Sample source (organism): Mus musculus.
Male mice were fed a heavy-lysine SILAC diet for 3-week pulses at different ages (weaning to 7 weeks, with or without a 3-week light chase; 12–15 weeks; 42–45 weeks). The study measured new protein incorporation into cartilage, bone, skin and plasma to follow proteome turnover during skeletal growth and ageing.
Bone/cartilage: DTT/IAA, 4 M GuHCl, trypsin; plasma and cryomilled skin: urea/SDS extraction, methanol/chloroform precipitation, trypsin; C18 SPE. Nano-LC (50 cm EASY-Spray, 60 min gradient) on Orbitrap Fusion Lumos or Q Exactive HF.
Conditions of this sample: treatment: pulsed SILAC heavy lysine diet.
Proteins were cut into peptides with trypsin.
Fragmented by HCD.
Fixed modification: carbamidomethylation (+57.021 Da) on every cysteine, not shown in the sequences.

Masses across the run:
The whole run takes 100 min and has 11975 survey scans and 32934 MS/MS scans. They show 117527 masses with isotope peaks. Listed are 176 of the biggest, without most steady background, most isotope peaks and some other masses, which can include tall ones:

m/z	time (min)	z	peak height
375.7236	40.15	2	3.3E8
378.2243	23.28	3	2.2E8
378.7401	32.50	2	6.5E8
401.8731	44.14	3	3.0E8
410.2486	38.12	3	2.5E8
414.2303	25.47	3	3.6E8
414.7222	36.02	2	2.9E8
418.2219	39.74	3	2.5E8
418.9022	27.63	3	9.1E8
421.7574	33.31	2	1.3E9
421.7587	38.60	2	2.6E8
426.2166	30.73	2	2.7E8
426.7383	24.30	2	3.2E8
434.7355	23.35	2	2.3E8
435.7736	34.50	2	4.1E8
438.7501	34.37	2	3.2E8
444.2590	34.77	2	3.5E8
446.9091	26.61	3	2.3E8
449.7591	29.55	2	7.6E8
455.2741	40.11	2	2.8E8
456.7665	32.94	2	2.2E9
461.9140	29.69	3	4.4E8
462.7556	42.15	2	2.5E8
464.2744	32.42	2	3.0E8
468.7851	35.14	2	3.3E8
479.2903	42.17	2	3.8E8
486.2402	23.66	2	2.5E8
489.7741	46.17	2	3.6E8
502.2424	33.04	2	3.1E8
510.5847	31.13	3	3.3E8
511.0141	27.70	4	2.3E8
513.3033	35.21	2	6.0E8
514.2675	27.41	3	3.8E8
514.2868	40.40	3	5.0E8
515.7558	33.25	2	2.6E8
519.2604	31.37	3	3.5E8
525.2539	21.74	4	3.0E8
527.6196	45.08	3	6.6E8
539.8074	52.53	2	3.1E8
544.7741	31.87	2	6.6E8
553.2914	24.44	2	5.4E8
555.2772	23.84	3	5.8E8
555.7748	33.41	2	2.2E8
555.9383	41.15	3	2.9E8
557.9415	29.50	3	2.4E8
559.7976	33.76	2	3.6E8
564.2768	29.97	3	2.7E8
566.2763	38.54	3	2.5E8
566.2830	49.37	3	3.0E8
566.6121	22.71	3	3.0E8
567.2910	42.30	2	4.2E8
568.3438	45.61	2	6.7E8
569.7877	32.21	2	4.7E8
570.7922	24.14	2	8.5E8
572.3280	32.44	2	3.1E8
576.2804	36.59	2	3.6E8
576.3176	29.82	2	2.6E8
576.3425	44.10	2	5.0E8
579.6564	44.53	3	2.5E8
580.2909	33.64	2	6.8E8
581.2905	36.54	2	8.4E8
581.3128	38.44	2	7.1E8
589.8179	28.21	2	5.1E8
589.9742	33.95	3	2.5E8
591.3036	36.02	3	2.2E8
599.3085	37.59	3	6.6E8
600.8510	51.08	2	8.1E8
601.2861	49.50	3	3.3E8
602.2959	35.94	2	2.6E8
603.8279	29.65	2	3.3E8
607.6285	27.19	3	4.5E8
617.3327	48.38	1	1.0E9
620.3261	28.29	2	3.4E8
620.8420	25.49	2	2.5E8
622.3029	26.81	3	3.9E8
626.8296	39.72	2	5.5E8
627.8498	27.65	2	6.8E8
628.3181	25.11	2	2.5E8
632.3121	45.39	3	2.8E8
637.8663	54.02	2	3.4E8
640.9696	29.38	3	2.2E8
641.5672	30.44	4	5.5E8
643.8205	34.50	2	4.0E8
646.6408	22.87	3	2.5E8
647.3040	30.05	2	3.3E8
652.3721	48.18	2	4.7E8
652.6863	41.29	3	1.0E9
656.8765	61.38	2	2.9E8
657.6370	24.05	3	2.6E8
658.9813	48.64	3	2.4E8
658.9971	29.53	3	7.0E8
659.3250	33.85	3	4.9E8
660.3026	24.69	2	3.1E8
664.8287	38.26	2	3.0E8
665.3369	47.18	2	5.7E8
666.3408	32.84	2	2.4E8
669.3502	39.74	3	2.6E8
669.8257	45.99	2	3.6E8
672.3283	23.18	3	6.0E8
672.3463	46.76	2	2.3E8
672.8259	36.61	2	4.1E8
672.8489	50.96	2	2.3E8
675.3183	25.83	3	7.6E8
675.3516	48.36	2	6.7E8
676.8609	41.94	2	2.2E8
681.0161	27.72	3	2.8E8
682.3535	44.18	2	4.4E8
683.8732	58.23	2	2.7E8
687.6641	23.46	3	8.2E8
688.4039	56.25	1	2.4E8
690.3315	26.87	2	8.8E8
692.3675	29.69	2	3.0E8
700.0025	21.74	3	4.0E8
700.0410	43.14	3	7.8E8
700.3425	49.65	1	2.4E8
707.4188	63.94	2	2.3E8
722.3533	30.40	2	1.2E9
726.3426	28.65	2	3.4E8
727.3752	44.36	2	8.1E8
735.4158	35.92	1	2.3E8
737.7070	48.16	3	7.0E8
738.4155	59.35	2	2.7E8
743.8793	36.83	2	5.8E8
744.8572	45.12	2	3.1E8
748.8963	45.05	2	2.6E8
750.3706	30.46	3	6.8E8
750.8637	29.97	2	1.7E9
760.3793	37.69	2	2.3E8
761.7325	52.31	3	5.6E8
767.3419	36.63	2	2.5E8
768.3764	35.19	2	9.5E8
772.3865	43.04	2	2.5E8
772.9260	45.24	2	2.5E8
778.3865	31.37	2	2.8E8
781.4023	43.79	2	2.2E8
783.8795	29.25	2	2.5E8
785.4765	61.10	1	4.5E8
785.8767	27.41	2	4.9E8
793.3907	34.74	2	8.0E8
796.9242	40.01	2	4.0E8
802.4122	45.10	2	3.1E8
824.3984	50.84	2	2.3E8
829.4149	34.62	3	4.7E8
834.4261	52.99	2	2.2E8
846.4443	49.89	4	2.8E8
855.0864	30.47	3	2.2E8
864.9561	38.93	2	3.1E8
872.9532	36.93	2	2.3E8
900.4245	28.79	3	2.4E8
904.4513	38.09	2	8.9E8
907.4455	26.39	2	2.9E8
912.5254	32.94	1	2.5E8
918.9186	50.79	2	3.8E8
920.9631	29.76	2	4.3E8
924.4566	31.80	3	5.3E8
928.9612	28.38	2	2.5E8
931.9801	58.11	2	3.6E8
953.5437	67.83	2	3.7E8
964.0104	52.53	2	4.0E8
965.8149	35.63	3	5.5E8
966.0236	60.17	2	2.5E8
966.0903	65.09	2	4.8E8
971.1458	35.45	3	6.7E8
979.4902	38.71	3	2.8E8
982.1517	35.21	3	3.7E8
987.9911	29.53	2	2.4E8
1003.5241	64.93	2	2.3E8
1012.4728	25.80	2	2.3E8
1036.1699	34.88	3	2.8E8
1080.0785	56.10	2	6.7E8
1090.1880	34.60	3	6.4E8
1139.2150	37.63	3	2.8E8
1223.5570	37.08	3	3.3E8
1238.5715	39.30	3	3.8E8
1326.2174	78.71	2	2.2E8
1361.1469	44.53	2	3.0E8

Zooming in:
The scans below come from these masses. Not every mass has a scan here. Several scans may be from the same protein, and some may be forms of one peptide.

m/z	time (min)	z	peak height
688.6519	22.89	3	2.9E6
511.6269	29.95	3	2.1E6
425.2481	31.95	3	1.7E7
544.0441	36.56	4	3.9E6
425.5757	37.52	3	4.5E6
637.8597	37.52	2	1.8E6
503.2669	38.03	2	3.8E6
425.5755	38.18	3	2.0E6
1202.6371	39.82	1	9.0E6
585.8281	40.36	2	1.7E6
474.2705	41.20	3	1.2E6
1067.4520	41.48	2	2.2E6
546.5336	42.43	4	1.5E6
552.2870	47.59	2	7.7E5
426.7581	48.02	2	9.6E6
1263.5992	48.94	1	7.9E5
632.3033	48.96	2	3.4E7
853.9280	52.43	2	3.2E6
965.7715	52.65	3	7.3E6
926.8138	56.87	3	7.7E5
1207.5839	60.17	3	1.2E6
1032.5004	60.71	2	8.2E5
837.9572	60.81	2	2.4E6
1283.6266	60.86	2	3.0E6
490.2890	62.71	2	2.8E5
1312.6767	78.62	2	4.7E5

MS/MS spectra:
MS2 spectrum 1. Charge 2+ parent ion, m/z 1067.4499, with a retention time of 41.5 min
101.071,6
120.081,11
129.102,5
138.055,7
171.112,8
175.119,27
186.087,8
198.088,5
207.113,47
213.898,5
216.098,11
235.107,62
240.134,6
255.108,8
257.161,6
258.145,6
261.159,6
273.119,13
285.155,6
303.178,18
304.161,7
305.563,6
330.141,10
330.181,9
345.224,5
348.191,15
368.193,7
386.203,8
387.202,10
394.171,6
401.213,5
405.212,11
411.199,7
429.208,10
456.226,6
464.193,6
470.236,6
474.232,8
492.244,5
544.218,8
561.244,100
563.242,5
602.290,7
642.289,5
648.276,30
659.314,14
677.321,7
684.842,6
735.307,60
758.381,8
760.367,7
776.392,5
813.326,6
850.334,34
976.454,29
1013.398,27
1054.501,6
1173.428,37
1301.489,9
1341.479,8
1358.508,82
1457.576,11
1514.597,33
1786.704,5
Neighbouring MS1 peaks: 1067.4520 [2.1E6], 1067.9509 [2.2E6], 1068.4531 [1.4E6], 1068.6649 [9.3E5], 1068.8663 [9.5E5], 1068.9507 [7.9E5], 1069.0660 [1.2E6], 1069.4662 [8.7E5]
Assignments:
* 175.119 = y1
* 304.161 = y2
* 464.193 = y3
* 561.244 = y4
* 648.276 = y5
* 735.307 = y6
* 850.334 = y7
* 1013.398 = y8
* 1173.428 = y9
* 1301.489 = y10
* 1358.508 = y11
* 1457.576 = y12
* 1514.597 = y13
* 1786.704 = y16
* 235.107 = b2
* 348.191 = b3
* 405.212 = b4
* 492.244 = b5
* 677.321 = b7
* 776.392 = b8
* 544.218 = y4-NH3
* 1341.479 = y11-NH3
* 813.326 = y14-NH3++
* 330.181 = b3-H2O
* 387.202 = b4-H2O
* 474.232 = b5-H2O
* 602.290 = b6-H2O
* 659.314 = b7-H2O
* 758.381 = b8-H2O
* 207.113 = a2
* 171.112 = internal LG
* 186.087 = internal QG
* 198.088 = internal SQ-H2O
* 216.098 = internal SQ
* 240.134 = internal LGS-H2O
* 255.108 = internal GSQ-H2O
* 258.145 = internal LGS
* 261.159 = internal FL
* 273.119 = internal GSQ
* 285.155 = internal QGV
* 330.141 = internal GSQG
* 386.203 = internal LGSQ
* 101.071 = imm Q
* 120.081 = imm F
Assignment: SFLGSQGVGQCYDSSPCER
Reliability: 99%

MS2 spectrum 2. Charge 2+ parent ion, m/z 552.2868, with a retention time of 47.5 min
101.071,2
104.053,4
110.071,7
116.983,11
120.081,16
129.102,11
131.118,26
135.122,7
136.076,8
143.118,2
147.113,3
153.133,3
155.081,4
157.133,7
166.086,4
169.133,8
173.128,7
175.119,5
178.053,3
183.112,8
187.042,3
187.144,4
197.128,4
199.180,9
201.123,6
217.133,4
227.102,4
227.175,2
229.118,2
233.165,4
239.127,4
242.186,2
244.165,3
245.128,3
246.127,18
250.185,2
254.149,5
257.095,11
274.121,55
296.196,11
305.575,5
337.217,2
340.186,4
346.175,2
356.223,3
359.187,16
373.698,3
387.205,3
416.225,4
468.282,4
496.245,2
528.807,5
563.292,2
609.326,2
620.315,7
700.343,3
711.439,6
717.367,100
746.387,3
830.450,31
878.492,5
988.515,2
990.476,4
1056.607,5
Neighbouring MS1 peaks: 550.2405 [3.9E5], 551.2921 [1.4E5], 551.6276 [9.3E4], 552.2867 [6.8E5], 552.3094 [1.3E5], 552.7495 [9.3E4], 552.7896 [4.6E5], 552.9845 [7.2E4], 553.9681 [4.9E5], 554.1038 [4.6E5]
Assignments:
* 175.119 = y1
* 416.225 = y4
* 563.292 = y5
* 620.315 = y6
* 717.367 = y7
* 359.187 = y7++
* 830.450 = y8
* 990.476 = y9
* 274.121 = b2
* 387.205 = b3
* 700.343 = y7-NH3
* 246.127 = a2
* 155.081 = internal PG
* 120.081 = imm F
Assignment: LCLPGFSGPR
Reliability: 99%

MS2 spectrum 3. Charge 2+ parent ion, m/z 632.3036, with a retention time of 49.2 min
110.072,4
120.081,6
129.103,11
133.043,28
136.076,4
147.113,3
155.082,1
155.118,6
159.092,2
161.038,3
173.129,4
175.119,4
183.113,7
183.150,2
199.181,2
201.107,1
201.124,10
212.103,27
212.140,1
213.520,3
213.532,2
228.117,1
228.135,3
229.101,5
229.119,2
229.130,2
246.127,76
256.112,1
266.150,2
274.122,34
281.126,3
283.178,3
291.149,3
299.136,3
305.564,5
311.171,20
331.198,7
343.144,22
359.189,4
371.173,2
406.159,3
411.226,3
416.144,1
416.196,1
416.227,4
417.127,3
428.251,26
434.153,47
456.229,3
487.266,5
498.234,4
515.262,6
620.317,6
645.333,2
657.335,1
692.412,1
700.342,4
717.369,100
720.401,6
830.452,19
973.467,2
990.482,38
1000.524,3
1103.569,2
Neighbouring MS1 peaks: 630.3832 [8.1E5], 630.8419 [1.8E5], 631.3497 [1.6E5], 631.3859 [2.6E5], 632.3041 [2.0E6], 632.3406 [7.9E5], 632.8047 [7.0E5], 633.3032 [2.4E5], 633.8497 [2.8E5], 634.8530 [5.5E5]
Against scan 2, the neutral mass is about 160.03 Da heavier. Recurring here: that scan's y1, y4, y6, y7, y7++, y8 and y9. Moved by the same mass: scan 2's b2 to 434.153 (b3 here).
Assignments:
* 175.119 = y1
* 416.227 = y4
* 620.317 = y6
* 717.369 = y7
* 359.189 = y7++
* 830.452 = y8
* 990.482 = y9
* 1103.569 = y10
* 274.122 = b2
* 434.153 = b3
* 700.342 = y7-NH3
* 256.112 = b2-H2O
* 416.144 = b3-H2O
* 133.043 = a1
* 246.127 = a2
* 406.159 = a3
* 155.082 = internal PG
* 371.173 = internal CLP
* 120.081 = imm F
Assignment: CLCLPGFSGPR
Reliability: 99%

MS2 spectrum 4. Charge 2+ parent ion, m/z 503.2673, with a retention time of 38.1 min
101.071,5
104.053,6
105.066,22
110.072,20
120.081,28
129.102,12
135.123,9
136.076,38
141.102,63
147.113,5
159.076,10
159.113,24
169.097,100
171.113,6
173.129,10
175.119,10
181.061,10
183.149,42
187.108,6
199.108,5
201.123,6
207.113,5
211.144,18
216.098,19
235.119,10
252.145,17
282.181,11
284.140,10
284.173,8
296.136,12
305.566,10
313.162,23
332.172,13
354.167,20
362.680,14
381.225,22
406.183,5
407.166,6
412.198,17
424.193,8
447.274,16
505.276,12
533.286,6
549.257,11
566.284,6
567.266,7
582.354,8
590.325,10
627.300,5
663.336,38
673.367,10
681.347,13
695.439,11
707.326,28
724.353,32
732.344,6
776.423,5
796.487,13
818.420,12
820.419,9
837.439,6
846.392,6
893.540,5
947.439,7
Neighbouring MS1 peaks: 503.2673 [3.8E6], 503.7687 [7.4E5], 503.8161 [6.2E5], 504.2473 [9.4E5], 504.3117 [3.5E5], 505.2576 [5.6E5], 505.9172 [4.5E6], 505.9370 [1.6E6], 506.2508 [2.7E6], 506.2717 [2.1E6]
Assignments:
* 313.162 = y2
* 627.300 = y4
* 724.353 = y5
* 362.680 = y5++
* 837.439 = y6
* 169.097 = b2
* 282.181 = b3
* 159.076 = y1-NH3
* 296.136 = y2-NH3
* 424.193 = y3-NH3
* 707.326 = y5-NH3
* 354.167 = y5-NH3++
* 141.102 = a2
* 412.198 = internal PWQ
* 549.257 = internal PWQH
* 101.071 = imm Q
* 110.072 = imm H
Assignment: APLPWQHR[Deamidated]
Reliability: 90%

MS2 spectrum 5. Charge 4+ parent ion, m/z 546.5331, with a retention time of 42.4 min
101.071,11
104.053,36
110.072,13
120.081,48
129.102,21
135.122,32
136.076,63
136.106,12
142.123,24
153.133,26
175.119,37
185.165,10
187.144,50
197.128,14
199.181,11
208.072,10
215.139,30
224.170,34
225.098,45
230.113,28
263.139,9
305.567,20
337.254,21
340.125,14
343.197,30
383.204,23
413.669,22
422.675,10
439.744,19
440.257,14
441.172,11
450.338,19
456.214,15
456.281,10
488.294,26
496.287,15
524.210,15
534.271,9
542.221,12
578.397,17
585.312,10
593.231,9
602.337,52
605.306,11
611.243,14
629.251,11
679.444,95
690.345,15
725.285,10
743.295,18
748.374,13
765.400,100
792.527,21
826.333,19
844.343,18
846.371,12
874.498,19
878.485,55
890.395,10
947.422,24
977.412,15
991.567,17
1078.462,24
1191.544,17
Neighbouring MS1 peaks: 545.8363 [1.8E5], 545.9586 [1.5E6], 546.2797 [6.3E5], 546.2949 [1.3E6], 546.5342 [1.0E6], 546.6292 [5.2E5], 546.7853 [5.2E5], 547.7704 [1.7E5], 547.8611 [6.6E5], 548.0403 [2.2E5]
Assignments:
* 175.119 = y1
* 488.294 = y4
* 602.337 = y5
* 765.400 = y6
* 383.204 = y6++
* 878.485 = y7
* 439.744 = y7++
* 991.567 = y8
* 496.287 = y8++
* 690.345 = y18+++
* 215.139 = b2
* 1191.544 = b11
* 585.312 = y5-NH3
* 748.374 = y6-NH3
* 197.128 = b2-H2O
* 187.144 = a2
* 101.071 = imm Q
* 104.053 = imm M
* 120.081 = imm F
* 136.076 = imm Y
Assignment: ITFRPDSADGMLLYNGQKR via the M+1 peak
Reliability: 90%

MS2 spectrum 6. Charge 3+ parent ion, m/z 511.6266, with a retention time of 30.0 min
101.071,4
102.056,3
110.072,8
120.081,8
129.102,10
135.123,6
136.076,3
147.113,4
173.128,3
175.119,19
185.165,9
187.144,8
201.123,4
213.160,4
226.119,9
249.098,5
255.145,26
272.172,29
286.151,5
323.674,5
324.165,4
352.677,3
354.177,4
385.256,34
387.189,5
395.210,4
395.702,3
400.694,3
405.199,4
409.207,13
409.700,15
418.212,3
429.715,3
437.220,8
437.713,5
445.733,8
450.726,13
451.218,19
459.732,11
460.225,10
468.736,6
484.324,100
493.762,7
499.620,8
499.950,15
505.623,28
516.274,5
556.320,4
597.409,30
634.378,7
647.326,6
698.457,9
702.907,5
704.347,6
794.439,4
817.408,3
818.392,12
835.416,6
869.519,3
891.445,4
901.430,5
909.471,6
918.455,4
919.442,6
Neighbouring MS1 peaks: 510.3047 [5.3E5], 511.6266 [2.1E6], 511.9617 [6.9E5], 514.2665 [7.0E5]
Assignments:
* 175.119 = y1
* 272.172 = y2
* 385.256 = y3
* 484.324 = y4
* 597.409 = y5
* 698.457 = y6
* 869.519 = y8
* 634.378 = y11++
* 702.907 = y12++
* 835.416 = b7
* 418.212 = b7++
* 468.736 = b8++
* 255.145 = y2-NH3
* 249.098 = b2-NH3
* 405.199 = b3-NH3
* 647.326 = b5-NH3
* 323.674 = b5-H2O++
* 324.165 = b5-NH3++
* 704.347 = b6-NH3
* 352.677 = b6-NH3++
* 817.408 = b7-H2O
* 818.392 = b7-NH3
* 409.207 = b7-H2O++
* 409.700 = b7-NH3++
* 918.455 = b8-H2O
* 919.442 = b8-NH3
* 459.732 = b8-H2O++
* 460.225 = b8-NH3++
* 516.274 = b9-H2O++
* 101.071 = a1
* 505.623 = precursor-H2O+++
* 185.165 = internal LV-CO
* 213.160 = internal LV
* 102.056 = imm E
* 110.072 = imm H
Assignment: QHRIEGNTLVIPR
Reliability: 99%

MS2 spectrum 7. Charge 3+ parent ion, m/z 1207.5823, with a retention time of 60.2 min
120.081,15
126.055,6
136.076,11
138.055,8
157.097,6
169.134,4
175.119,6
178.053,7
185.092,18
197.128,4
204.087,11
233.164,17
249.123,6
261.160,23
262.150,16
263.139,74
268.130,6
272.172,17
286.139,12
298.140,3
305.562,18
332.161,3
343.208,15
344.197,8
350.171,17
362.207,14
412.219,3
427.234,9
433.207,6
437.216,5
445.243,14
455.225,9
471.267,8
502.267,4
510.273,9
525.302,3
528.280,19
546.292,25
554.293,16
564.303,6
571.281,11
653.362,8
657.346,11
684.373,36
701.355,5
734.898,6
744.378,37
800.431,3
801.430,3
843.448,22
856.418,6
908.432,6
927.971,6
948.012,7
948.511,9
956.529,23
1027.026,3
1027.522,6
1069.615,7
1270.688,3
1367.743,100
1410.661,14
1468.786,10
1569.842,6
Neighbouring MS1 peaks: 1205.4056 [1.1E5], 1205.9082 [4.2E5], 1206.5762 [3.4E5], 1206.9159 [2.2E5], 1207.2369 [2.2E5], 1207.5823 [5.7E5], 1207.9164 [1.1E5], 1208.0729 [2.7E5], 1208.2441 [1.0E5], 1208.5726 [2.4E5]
Assignments:
* 175.119 = y1
* 262.150 = y2
* 571.281 = y5
* 684.373 = y6
* 856.418 = y8
* 197.128 = b2
* 412.219 = b5
* 554.293 = b7
* 653.362 = b8
* 800.431 = b9
* 169.134 = a2
* 120.081 = imm F
* 136.076 = imm Y
* 801.430 = b9 M+1
Assignment: VPAGSAAVFPCMASGYPTPAITWSKVDGDLPPDSR via the M+3 peak
Reliability: 90%

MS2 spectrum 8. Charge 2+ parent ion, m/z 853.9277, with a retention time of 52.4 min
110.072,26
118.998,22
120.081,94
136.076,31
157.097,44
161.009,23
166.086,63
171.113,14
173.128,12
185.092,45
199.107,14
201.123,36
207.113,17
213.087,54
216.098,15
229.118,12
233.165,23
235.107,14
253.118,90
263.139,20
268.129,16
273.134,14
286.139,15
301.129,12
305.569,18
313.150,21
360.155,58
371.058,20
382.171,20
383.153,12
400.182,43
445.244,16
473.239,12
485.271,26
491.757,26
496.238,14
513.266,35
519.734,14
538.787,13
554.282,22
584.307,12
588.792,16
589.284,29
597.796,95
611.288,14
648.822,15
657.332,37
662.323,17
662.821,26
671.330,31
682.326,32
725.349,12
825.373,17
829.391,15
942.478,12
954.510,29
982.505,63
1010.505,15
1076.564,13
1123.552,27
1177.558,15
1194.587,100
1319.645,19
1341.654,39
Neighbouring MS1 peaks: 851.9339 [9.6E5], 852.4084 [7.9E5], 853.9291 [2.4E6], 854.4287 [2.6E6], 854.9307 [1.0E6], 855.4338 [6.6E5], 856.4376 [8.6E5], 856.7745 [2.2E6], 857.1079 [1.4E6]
Assignments:
* 166.086 = y1
* 253.118 = y2
* 725.349 = y6
* 1123.552 = y9
* 185.092 = b2
* 286.139 = b3
* 400.182 = b4
* 513.266 = b5
* 584.307 = b6
* 982.505 = b9
* 491.757 = b9++
* 1194.587 = b11
* 597.796 = b11++
* 1341.654 = b12
* 671.330 = b12++
* 235.107 = y2-H2O
* 268.129 = b3-H2O
* 382.171 = b4-H2O
* 383.153 = b4-NH3
* 496.238 = b5-NH3
* 1177.558 = b11-NH3
* 588.792 = b11-H2O++
* 589.284 = b11-NH3++
* 662.323 = b12-H2O++
* 662.821 = b12-NH3++
* 157.097 = a2
* 485.271 = a5
* 954.510 = a9
* 171.113 = internal PT-CO
* 173.128 = internal IS-CO
* 199.107 = internal PT
* 201.123 = internal IS
* 213.087 = internal PD
* 216.098 = internal TN
* 313.150 = internal PTN
* 360.155 = internal PDF
* 473.239 = internal PDFI
* 120.081 = imm F
Assignment: SPTNLANRQPDFISF
Reliability: 99%

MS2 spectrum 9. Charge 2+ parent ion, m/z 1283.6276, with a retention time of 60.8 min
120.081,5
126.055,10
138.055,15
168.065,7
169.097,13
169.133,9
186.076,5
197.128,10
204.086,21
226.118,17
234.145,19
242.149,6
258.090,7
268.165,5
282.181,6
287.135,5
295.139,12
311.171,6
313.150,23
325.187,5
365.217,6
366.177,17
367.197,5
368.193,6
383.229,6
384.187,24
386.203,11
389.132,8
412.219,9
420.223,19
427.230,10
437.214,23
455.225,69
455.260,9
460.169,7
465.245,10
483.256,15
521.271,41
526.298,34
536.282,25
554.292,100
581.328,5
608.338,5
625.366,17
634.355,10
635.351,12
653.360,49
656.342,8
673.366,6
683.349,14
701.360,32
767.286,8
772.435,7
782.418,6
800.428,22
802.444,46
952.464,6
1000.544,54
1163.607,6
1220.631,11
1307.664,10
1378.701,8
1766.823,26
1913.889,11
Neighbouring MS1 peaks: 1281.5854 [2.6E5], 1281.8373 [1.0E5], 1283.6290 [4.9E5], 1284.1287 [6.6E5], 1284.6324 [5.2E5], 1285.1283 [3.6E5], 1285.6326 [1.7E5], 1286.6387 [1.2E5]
Assignments:
* 234.145 = y2
* 420.223 = y3
* 521.271 = y4
* 634.355 = y5
* 802.444 = y7
* 1000.544 = y9
* 1163.607 = y10
* 1220.631 = y11
* 1307.664 = y12
* 1378.701 = y13
* 1766.823 = y16
* 1913.889 = y17
* 197.128 = b2
* 268.165 = b3
* 325.187 = b4
* 412.219 = b5
* 483.256 = b6
* 554.292 = b7
* 653.360 = b8
* 800.428 = b9
* 465.245 = b6-H2O
* 536.282 = b7-H2O
* 635.351 = b8-H2O
* 782.418 = b9-H2O
* 169.133 = a2
* 455.260 = a6
* 526.298 = a7
* 625.366 = a8
* 772.435 = a9
* 169.097 = internal PA
* 226.118 = internal PAG
* 242.149 = internal AAV
* 258.090 = internal PC
* 282.181 = internal PAI
* 287.135 = internal AGSA
* 313.150 = internal PAGS
* 367.197 = internal PTPA
* 383.229 = internal TPAI
* 384.187 = internal PAGSA
* 389.132 = internal PCM
* 455.225 = internal PAGSAA
* 460.169 = internal PCMA
* 581.328 = internal PTPAIT
* 656.342 = internal PAITWS
* 120.081 = imm F
Assignment: VPAGSAAVFPCMASGYPTPAITWSK
Reliability: 99%

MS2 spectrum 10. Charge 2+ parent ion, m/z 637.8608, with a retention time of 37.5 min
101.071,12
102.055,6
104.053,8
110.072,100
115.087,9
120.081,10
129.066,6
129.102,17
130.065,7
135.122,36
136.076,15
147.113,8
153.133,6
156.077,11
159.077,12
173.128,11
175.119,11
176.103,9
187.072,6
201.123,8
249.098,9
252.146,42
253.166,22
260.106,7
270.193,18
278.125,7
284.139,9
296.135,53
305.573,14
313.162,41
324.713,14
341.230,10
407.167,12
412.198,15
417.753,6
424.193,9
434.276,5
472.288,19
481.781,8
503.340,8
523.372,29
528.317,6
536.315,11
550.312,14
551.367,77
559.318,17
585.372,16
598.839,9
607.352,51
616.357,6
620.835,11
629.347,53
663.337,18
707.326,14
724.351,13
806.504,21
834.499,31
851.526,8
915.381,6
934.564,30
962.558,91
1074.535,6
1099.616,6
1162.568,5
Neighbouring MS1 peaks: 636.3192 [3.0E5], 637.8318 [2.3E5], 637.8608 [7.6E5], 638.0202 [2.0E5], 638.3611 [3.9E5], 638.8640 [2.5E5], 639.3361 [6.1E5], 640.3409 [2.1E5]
Compared with scan 4, the neutral mass is about 269.19 Da heavier. The peaks in common include scan 4's y2 and y5. Moved by the same mass: scan 4's b3 to 551.367 (b5 here).
Assignments:
* 176.103 = y1
* 313.162 = y2
* 724.351 = y5
* 270.193 = b2
* 341.230 = b3
* 551.367 = b5
* 324.713 = b6++
* 834.499 = b7
* 417.753 = b7++
* 962.558 = b8
* 481.781 = b8++
* 1099.616 = b9
* 550.312 = b9++
* 159.077 = y1-NH3
* 296.135 = y2-NH3
* 424.193 = y3-NH3
* 707.326 = y5-NH3
* 253.166 = b2-NH3
* 523.372 = a5
* 806.504 = a7
* 934.564 = a8
* 629.347 = precursor-NH3++
* 284.139 = internal PW
* 412.198 = internal PWQ
* 101.071 = imm Q
* 110.072 = imm H
Assignment: LRAPLPWQHR[Deamidated]
Reliability: 90%

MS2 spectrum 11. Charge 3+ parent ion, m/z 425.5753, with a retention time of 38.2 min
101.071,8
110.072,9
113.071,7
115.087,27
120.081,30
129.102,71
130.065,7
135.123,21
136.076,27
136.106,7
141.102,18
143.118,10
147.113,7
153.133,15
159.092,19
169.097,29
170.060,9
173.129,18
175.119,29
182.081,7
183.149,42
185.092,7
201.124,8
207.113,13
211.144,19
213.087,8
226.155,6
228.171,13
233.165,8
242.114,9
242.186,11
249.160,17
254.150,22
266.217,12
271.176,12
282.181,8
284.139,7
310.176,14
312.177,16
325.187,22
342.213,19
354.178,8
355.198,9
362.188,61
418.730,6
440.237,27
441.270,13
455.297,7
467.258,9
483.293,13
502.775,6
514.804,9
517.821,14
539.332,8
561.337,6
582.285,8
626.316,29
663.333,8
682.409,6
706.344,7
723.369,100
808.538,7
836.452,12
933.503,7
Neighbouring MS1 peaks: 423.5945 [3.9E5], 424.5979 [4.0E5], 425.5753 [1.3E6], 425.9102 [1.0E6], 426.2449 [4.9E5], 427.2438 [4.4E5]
Assignments:
* 175.119 = y1
* 312.177 = y2
* 440.237 = y3
* 626.316 = y4
* 723.369 = y5
* 362.188 = y5++
* 836.452 = y6
* 418.730 = y6++
* 933.503 = y7
* 467.258 = y7++
* 502.775 = y8++
* 271.176 = b2
* 342.213 = b3
* 706.344 = y5-NH3
* 254.150 = b2-NH3
* 325.187 = b3-NH3
* 282.181 = internal APL
* 101.071 = imm Q
* 110.072 = imm H
* 159.092 = imm W
Assignment: LR[Deamidated]APLPWQHR
Reliability: 90%

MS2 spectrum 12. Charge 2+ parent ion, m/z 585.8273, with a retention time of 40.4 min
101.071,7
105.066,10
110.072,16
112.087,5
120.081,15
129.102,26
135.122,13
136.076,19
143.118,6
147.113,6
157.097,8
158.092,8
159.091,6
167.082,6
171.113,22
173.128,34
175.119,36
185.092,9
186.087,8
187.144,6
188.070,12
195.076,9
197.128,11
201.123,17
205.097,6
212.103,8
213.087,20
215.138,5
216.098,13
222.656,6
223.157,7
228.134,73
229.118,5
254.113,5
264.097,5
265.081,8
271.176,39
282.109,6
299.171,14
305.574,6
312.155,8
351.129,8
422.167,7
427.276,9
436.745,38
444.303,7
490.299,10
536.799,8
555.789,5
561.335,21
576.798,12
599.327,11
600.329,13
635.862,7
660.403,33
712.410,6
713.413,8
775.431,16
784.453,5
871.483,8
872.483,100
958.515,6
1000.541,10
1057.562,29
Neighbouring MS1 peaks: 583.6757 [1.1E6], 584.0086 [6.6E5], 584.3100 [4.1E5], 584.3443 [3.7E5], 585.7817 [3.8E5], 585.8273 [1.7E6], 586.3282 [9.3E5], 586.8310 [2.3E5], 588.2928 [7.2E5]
Assignments:
* 175.119 = y1
* 490.299 = y4
* 561.335 = y5
* 660.403 = y6
* 775.431 = y7
* 872.483 = y8
* 436.745 = y8++
* 1000.541 = y10
* 1057.562 = y11
* 171.113 = b2
* 228.134 = b3
* 299.171 = b4
* 158.092 = y1-NH3
* 143.118 = a2
* 271.176 = a4
* 185.092 = internal PD-CO
* 186.087 = internal GGA
* 187.144 = internal TL-CO
* 197.128 = internal TL-H2O
* 213.087 = internal PD
* 215.138 = internal TL
* 312.155 = internal PDV
* 112.087 = imm R-NH3
Assignment: IGGAPDVATLTR
Reliability: 99%

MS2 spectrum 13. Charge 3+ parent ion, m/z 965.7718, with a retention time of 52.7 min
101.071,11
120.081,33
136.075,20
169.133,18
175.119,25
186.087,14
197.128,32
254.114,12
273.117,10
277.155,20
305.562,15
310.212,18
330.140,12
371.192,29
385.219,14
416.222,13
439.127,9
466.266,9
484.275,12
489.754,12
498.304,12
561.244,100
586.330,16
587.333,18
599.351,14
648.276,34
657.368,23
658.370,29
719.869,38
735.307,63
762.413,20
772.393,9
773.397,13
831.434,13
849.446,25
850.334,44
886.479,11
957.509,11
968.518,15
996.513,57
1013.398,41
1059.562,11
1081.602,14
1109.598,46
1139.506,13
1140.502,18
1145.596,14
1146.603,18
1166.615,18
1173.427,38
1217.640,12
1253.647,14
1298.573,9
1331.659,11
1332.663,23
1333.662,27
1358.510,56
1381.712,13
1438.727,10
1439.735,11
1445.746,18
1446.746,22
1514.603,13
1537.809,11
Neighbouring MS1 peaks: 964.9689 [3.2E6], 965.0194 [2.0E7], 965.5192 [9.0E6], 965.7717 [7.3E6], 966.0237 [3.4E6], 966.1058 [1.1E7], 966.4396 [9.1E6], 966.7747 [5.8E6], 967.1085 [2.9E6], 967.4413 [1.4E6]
Compared with scan 1, this peptide measures about 761.41 Da heavier. Recurring here: that scan's y4, y5, y6, y7, y8, y9, y11 and y13. Shifted by that mass: that scan's b2 to 996.513 (b8 here), b3 to 1109.598 (b9 here), b4 to 1166.615 (b10 here), b5 to 1253.647 (b11 here), b7 to 1438.727 (b13 here).
Assignments:
* 175.119 = y1
* 561.244 = y4
* 648.276 = y5
* 735.307 = y6
* 850.334 = y7
* 1013.398 = y8
* 1173.427 = y9
* 1358.510 = y11
* 1514.603 = y13
* 385.219 = b3
* 498.304 = b4
* 599.351 = b5
* 762.413 = b6
* 849.446 = b7
* 996.513 = b8
* 1109.598 = b9
* 1166.615 = b10
* 1253.647 = b11
* 1381.712 = b12
* 1438.727 = b13
* 719.869 = b13++
* 1537.809 = b14
* 831.434 = b7-H2O
* 416.222 = b7-H2O++
* 489.754 = b8-H2O++
* 968.518 = a8
* 1081.602 = a9
* 186.087 = internal QG
* 273.117 = internal GSQ
* 330.140 = internal GSQG
* 439.127 = internal CYD
* 101.071 = imm Q
* 120.081 = imm F
* 136.075 = imm Y
* 1439.735 = b13 M+1
Assignment: RLDLTYSFLGSQGVGQCYDSSPCER
Reliability: 99%

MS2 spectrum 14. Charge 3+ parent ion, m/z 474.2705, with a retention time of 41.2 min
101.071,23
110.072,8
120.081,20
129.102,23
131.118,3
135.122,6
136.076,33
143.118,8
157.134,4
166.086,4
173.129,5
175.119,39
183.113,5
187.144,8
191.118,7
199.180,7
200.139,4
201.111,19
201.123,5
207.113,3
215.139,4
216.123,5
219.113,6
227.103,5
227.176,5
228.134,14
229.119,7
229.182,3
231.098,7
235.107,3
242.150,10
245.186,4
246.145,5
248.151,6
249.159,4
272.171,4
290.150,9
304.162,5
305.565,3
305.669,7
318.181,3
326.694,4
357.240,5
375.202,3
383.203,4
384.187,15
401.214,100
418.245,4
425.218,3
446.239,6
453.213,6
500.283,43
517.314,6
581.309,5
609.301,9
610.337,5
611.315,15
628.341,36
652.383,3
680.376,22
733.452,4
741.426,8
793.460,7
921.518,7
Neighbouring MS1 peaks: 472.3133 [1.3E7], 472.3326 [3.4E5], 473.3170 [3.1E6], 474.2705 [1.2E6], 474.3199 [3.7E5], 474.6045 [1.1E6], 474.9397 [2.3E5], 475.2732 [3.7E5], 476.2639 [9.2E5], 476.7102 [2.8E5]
Assignments:
* 175.119 = y1
* 304.162 = y2
* 401.214 = y3
* 201.111 = y3++
* 500.283 = y4
* 628.341 = y5
* 741.426 = y6
* 517.314 = b5
* 680.376 = b6
* 793.460 = b7
* 921.518 = b8
* 383.203 = y3-H2O
* 384.187 = y3-NH3
* 610.337 = y5-H2O
* 611.315 = y5-NH3
* 305.669 = y5-H2O++
* 652.383 = a6
* 191.118 = internal AF-CO
* 200.139 = internal KA
* 207.113 = internal AY-CO
* 219.113 = internal AF
* 227.103 = internal PE
* 228.134 = internal QV
* 235.107 = internal AY
* 242.150 = internal LQ
* 290.150 = internal AFA
* 418.245 = internal KAFA
* 453.213 = internal AFAY
* 101.071 = imm Q
* 120.081 = imm F
* 136.076 = imm Y
Assignment: VKAFAYLQVPER
Reliability: 98%

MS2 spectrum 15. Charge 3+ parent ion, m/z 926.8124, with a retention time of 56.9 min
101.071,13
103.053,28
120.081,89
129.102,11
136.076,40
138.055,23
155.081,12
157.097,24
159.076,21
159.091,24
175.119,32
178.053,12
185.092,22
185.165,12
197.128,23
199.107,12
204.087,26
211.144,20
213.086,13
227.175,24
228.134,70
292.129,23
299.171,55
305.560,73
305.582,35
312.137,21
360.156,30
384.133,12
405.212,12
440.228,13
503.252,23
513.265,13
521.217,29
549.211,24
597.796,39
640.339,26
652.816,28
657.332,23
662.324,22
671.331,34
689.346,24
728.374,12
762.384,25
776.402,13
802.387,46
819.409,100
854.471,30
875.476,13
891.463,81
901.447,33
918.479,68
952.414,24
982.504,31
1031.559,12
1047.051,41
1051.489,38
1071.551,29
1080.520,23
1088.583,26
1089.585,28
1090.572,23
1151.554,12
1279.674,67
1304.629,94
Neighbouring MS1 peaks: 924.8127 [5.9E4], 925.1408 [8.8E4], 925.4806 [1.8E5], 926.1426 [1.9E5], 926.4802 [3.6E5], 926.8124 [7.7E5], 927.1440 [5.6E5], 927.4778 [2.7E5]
Assignments:
* 175.119 = y1
* 185.092 = b2
* 513.265 = b5
* 982.504 = b9
* 597.796 = b11++
* 671.331 = b12++
* 662.324 = b12-H2O++
* 762.384 = b14-H2O++
* 157.097 = a2
* 101.071 = imm Q
* 120.081 = imm F
Assignment: SPTNLANRQPDFISFGLVGGRPEFR via the M+3 peak
Reliability: 70%

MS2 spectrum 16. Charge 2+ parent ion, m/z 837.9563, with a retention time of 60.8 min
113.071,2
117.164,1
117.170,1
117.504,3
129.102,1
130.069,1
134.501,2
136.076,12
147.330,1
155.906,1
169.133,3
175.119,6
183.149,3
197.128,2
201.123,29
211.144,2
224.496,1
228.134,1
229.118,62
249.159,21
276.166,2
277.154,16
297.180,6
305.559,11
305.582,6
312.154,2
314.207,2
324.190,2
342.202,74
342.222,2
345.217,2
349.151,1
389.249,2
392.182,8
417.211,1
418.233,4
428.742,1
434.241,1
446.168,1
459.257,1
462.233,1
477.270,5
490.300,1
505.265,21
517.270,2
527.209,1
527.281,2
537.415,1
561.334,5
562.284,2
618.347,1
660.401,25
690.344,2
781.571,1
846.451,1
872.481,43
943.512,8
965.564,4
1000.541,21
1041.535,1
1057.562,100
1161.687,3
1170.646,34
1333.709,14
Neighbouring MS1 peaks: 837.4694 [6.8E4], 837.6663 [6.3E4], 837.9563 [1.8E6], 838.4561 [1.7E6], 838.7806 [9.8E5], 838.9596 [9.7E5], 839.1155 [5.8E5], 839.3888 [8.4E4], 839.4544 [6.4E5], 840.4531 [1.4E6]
Relative to scan 12, this peptide measures about 504.26 Da heavier. Shared peaks include that scan's y1, y4, y5, y6, y8, y10 and y11.
Assignments:
* 175.119 = y1
* 276.166 = y2
* 389.249 = y3
* 490.300 = y4
* 561.334 = y5
* 660.401 = y6
* 872.481 = y8
* 943.512 = y9
* 1000.541 = y10
* 1057.562 = y11
* 1170.646 = y12
* 1333.709 = y13
* 229.118 = b2
* 342.202 = b3
* 505.265 = b4
* 618.347 = b5
* 324.190 = b3-H2O
* 201.123 = a2
* 314.207 = a3
* 477.270 = a4
* 228.134 = internal IGG
* 249.159 = internal IY-CO
* 277.154 = internal IY
* 312.154 = internal PDV
* 136.076 = imm Y
Assignment: DIIYIGGAPDVATLTR
Reliability: 99%

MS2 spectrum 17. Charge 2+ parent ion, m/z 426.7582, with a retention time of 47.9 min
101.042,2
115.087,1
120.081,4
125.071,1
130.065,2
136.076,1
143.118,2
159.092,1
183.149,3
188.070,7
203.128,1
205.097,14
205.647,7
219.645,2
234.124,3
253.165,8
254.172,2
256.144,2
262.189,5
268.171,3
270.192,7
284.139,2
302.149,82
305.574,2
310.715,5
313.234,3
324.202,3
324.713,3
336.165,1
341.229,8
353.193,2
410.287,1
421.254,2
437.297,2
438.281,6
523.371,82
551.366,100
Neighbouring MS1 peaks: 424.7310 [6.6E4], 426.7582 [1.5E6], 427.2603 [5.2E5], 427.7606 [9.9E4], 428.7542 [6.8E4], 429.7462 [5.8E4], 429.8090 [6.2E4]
Relative to scan 10, the neutral mass is about 422.21 Da lighter. Shared peaks include that scan's b2, b3, b5 and b6++. Shifted by that mass: that scan's y5 to 302.149 (y2 here).
Assignments:
* 205.097 = y1
* 302.149 = y2
* 270.192 = b2
* 341.229 = b3
* 438.281 = b4
* 219.645 = b4++
* 551.366 = b5
* 324.713 = b6++
* 284.139 = y2-H2O
* 253.165 = b2-NH3
* 324.202 = b3-NH3
* 421.254 = b4-NH3
* 313.234 = a3
* 410.287 = a4
* 523.371 = a5
* 159.092 = imm W
Assignment: LRAPLPW
Reliability: 98%

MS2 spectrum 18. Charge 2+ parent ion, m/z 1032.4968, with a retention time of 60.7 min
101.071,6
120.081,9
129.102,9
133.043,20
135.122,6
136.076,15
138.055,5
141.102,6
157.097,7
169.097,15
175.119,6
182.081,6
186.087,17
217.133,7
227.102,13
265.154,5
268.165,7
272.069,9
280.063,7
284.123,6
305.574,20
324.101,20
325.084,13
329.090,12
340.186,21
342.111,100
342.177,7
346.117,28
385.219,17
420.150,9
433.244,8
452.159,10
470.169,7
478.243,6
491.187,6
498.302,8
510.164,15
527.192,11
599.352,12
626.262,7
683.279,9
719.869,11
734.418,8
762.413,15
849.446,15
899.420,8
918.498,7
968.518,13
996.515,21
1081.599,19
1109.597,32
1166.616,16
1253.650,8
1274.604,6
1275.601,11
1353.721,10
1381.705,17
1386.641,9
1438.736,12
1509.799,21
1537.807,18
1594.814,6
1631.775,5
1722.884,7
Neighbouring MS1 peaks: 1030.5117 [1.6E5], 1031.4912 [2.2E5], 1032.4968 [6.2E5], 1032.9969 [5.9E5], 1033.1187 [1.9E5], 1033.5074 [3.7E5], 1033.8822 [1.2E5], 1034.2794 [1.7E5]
Relative to scan 13, this peptide measures about 831.31 Da lighter. The peaks in common include that scan's b8, b9, b10, b11, b12, b13, b13++ and b14. Shifted by that mass: that scan's y8 to 182.081 (y1 here), y9 to 342.111 (y2 here), y11 to 527.192 (y4 here), y13 to 683.279 (y6 here).
Assignments:
* 182.081 = y1
* 342.111 = y2
* 470.169 = y3
* 527.192 = y4
* 626.262 = y5
* 683.279 = y6
* 385.219 = b3
* 498.302 = b4
* 599.352 = b5
* 762.413 = b6
* 849.446 = b7
* 996.515 = b8
* 1109.597 = b9
* 1166.616 = b10
* 1253.650 = b11
* 1381.705 = b12
* 1438.736 = b13
* 719.869 = b13++
* 1537.807 = b14
* 1594.814 = b15
* 1722.884 = b16
* 324.101 = y2-H2O
* 452.159 = y3-H2O
* 510.164 = y4-NH3
* 734.418 = a6
* 968.518 = a8
* 1081.599 = a9
* 1353.721 = a12
* 1509.799 = a14
* 129.102 = internal GV-CO
* 157.097 = internal GV
* 186.087 = internal QG
* 342.177 = internal QGVG
* 346.117 = internal GQC
* 101.071 = imm Q
* 120.081 = imm F
* 133.043 = imm C(cam)
* 136.076 = imm Y
Assignment: RLDLTYSFLGSQGVGQCY
Reliability: 99%

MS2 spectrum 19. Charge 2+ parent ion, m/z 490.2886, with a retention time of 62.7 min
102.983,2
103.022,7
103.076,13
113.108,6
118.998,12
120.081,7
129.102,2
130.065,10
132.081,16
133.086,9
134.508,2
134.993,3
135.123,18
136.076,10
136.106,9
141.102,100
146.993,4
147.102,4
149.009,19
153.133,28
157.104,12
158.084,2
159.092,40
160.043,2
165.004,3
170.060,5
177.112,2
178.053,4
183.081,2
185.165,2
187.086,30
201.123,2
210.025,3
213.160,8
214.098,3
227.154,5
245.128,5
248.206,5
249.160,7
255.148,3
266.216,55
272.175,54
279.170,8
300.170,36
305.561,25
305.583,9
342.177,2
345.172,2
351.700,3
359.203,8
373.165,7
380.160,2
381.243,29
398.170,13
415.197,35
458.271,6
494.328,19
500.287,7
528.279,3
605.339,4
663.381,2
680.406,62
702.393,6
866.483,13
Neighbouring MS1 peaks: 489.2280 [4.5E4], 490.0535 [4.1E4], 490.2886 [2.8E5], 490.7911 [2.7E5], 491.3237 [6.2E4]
Assignments:
* 153.133 = y1
* 266.216 = y2
* 381.243 = y3
* 494.328 = y4
* 680.406 = y5
* 866.483 = y6
* 300.170 = b2
* 135.123 = y1-H2O
* 136.106 = y1-NH3
* 248.206 = y2-H2O
* 663.381 = y5-NH3
* 272.175 = a2
* 345.172 = internal WW-CO
* 373.165 = internal WW
* 415.197 = internal WLD
* 528.279 = internal WLDL
* 159.092 = imm W
Assignment: LWWLDLK[Label:13C(6)]
Reliability: 99%

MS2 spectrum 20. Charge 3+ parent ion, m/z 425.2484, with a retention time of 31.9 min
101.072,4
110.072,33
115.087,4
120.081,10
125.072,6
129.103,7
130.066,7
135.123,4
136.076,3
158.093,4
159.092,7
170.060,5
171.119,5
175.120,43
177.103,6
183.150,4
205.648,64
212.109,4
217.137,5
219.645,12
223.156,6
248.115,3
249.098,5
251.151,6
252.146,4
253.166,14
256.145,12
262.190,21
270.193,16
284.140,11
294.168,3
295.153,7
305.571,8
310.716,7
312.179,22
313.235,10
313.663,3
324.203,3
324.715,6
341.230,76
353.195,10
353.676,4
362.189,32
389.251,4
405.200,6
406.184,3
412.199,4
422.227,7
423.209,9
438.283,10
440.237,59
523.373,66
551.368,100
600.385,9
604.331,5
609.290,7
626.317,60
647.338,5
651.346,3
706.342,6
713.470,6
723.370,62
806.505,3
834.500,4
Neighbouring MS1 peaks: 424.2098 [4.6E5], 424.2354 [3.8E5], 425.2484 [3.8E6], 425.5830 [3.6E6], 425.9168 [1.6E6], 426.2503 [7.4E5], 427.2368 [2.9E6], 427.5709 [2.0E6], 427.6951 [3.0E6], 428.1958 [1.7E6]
Against scan 11, this peptide measures about 0.98 Da lighter. Recurring here: scan 11's y1, y2, y3, y4, y5 and y5++. Shifted by that mass: scan 11's b2 to 270.193, b3 to 341.230.
Assignments:
* 175.120 = y1
* 312.179 = y2
* 440.237 = y3
* 626.317 = y4
* 313.663 = y4++
* 723.370 = y5
* 362.189 = y5++
* 270.193 = b2
* 341.230 = b3
* 171.119 = b3++
* 438.283 = b4
* 219.645 = b4++
* 551.368 = b5
* 324.715 = b6++
* 834.500 = b7
* 158.093 = y1-NH3
* 294.168 = y2-H2O
* 295.153 = y2-NH3
* 422.227 = y3-H2O
* 423.209 = y3-NH3
* 212.109 = y3-NH3++
* 609.290 = y4-NH3
* 706.342 = y5-NH3
* 353.676 = y5-NH3++
* 253.166 = b2-NH3
* 324.203 = b3-NH3
* 313.235 = a3
* 523.373 = a5
* 806.505 = a7
* 256.145 = internal PW-CO
* 284.140 = internal PW
* 412.199 = internal PWQ
* 101.072 = imm Q
* 110.072 = imm H
* 159.092 = imm W
Assignment: LRAPLPWQHR
Reliability: 99%

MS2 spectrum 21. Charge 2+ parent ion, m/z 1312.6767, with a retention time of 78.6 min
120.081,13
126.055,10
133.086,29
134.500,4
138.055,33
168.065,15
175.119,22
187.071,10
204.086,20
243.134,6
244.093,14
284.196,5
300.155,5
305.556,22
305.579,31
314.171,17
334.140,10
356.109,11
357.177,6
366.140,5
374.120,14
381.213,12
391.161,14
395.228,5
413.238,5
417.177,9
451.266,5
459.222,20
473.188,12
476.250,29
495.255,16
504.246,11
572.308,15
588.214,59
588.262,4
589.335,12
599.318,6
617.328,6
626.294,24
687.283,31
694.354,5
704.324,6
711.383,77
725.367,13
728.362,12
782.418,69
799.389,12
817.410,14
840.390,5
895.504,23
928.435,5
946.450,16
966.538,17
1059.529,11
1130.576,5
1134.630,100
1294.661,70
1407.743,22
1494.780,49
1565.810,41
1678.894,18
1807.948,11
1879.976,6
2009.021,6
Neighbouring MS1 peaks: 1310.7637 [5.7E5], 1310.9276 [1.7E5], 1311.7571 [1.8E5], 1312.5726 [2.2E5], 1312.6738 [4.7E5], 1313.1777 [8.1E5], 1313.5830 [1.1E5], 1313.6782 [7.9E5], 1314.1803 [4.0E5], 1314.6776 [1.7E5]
Assignments:
* 175.119 = y1
* 451.266 = y3
* 711.383 = y5
* 782.418 = y6
* 895.504 = y7
* 966.538 = y8
* 1134.630 = y10
* 1294.661 = y11
* 1407.743 = y12
* 1494.780 = y13
* 1565.810 = y14
* 1678.894 = y15
* 1807.948 = y16
* 334.140 = b3
* 391.161 = b4
* 504.246 = b5
* 617.328 = b6
* 817.410 = b8
* 946.450 = b9
* 1059.529 = b10
* 1130.576 = b11
* 694.354 = y5-NH3
* 599.318 = b6-H2O
* 728.362 = b7-H2O
* 928.435 = b9-H2O
* 476.250 = a5
* 589.335 = a6
* 187.071 = internal GE
* 243.134 = internal LE
* 244.093 = internal GEG
* 284.196 = internal GLL
* 300.155 = internal EGL
* 314.171 = internal LEA
* 357.177 = internal GEGL
* 413.238 = internal EGLL
* 120.081 = imm F
Assignment: FGEGLLEAELASLCPAAIAPYYLR
Reliability: 99%

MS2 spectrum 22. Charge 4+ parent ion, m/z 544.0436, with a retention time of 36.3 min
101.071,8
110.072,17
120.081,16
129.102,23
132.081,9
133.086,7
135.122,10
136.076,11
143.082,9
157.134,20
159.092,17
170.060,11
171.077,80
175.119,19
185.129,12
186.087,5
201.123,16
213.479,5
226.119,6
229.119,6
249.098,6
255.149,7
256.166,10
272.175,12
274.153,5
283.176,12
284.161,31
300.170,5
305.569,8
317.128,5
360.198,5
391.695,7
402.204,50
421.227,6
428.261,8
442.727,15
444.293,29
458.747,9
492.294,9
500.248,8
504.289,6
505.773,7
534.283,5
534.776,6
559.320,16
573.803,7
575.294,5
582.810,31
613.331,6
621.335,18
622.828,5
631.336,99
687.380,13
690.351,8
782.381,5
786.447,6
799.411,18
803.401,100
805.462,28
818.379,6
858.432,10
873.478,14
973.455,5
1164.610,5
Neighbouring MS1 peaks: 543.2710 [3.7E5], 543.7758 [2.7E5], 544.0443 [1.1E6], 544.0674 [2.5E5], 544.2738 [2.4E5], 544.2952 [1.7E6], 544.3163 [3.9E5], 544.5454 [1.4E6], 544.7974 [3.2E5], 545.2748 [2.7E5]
Assignments:
* 175.119 = y1
* 444.293 = y4
* 559.320 = y5
* 687.380 = y6
* 786.447 = y7
* 873.478 = y8
* 505.773 = y9++
* 534.283 = y10++
* 1164.610 = y11
* 582.810 = y11++
* 631.336 = y12++
* 421.227 = y12+++
* 300.170 = b2
* 428.261 = b3
* 799.411 = b7
* 622.828 = y12-NH3++
* 782.381 = b7-NH3
* 391.695 = b7-NH3++
* 573.803 = b11-NH3++
* 272.175 = a2
* 575.294 = internal PPGHSV
* 101.071 = imm Q
* 110.072 = imm H
* 159.092 = imm W
Assignment: WLKEGGQLPPGHSVQDGVLR
Reliability: 99%

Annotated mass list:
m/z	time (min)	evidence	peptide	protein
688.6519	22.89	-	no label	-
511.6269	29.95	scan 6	QHRIEGNTLVIPR	Hspg2
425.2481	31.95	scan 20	LRAPLPWQHR	Hspg2
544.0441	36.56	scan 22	WLKEGGQLPPGHSVQDGVLR	Hspg2
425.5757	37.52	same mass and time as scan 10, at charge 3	LRAPLPWQHR[Deamidated]	Hspg2
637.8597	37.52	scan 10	LRAPLPWQHR[Deamidated]	Hspg2
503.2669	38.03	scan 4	APLPWQHR[Deamidated]	Hspg2
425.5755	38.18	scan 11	LR[Deamidated]APLPWQHR	Hspg2
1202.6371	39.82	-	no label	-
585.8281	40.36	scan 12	IGGAPDVATLTR	Hspg2
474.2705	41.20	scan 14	VKAFAYLQVPER	Hspg2
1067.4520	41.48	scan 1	SFLGSQGVGQCYDSSPCER	Hspg2
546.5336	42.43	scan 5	ITFRPDSADGMLLYNGQKR via the M+1 peak	Hspg2
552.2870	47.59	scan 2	LCLPGFSGPR	Hspg2
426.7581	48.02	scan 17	LRAPLPW	Hspg2
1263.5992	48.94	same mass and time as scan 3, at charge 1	CLCLPGFSGPR	Hspg2
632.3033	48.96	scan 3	CLCLPGFSGPR	Hspg2
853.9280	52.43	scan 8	SPTNLANRQPDFISF	Hspg2
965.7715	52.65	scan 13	RLDLTYSFLGSQGVGQCYDSSPCER	Hspg2
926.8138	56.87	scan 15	SPTNLANRQPDFISFGLVGGRPEFR via the M+3 peak (uncertain)	Hspg2, if the peptide is right
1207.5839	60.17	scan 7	VPAGSAAVFPCMASGYPTPAITWSKVDGDLPPDSR via the M+3 peak	Hspg2
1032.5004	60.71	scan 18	RLDLTYSFLGSQGVGQCY	Hspg2
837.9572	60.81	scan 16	DIIYIGGAPDVATLTR	Hspg2
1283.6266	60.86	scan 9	VPAGSAAVFPCMASGYPTPAITWSK	Hspg2
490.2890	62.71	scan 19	LWWLDLK[Label:13C(6)]	Hpx
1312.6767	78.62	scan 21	FGEGLLEAELASLCPAAIAPYYLR	Hspb6

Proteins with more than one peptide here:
- Scans 1, 2, 3, 4, 5, 6, 7, 8, 9, 10, 11, 12, 13, 14, 16, 17, 18, 20 and 22: 17 peptides of Basement membrane-specific heparan sulfate proteoglycan core protein (Hspg2, Q05793). These scans cover residues 2569-2588, 2754-2773, 2907-2941, 2971-2982, 3011-3044, 3403-3427, 3481-3491 and 3646-3661 of its 3707 residues. Scan 15 may belong here too.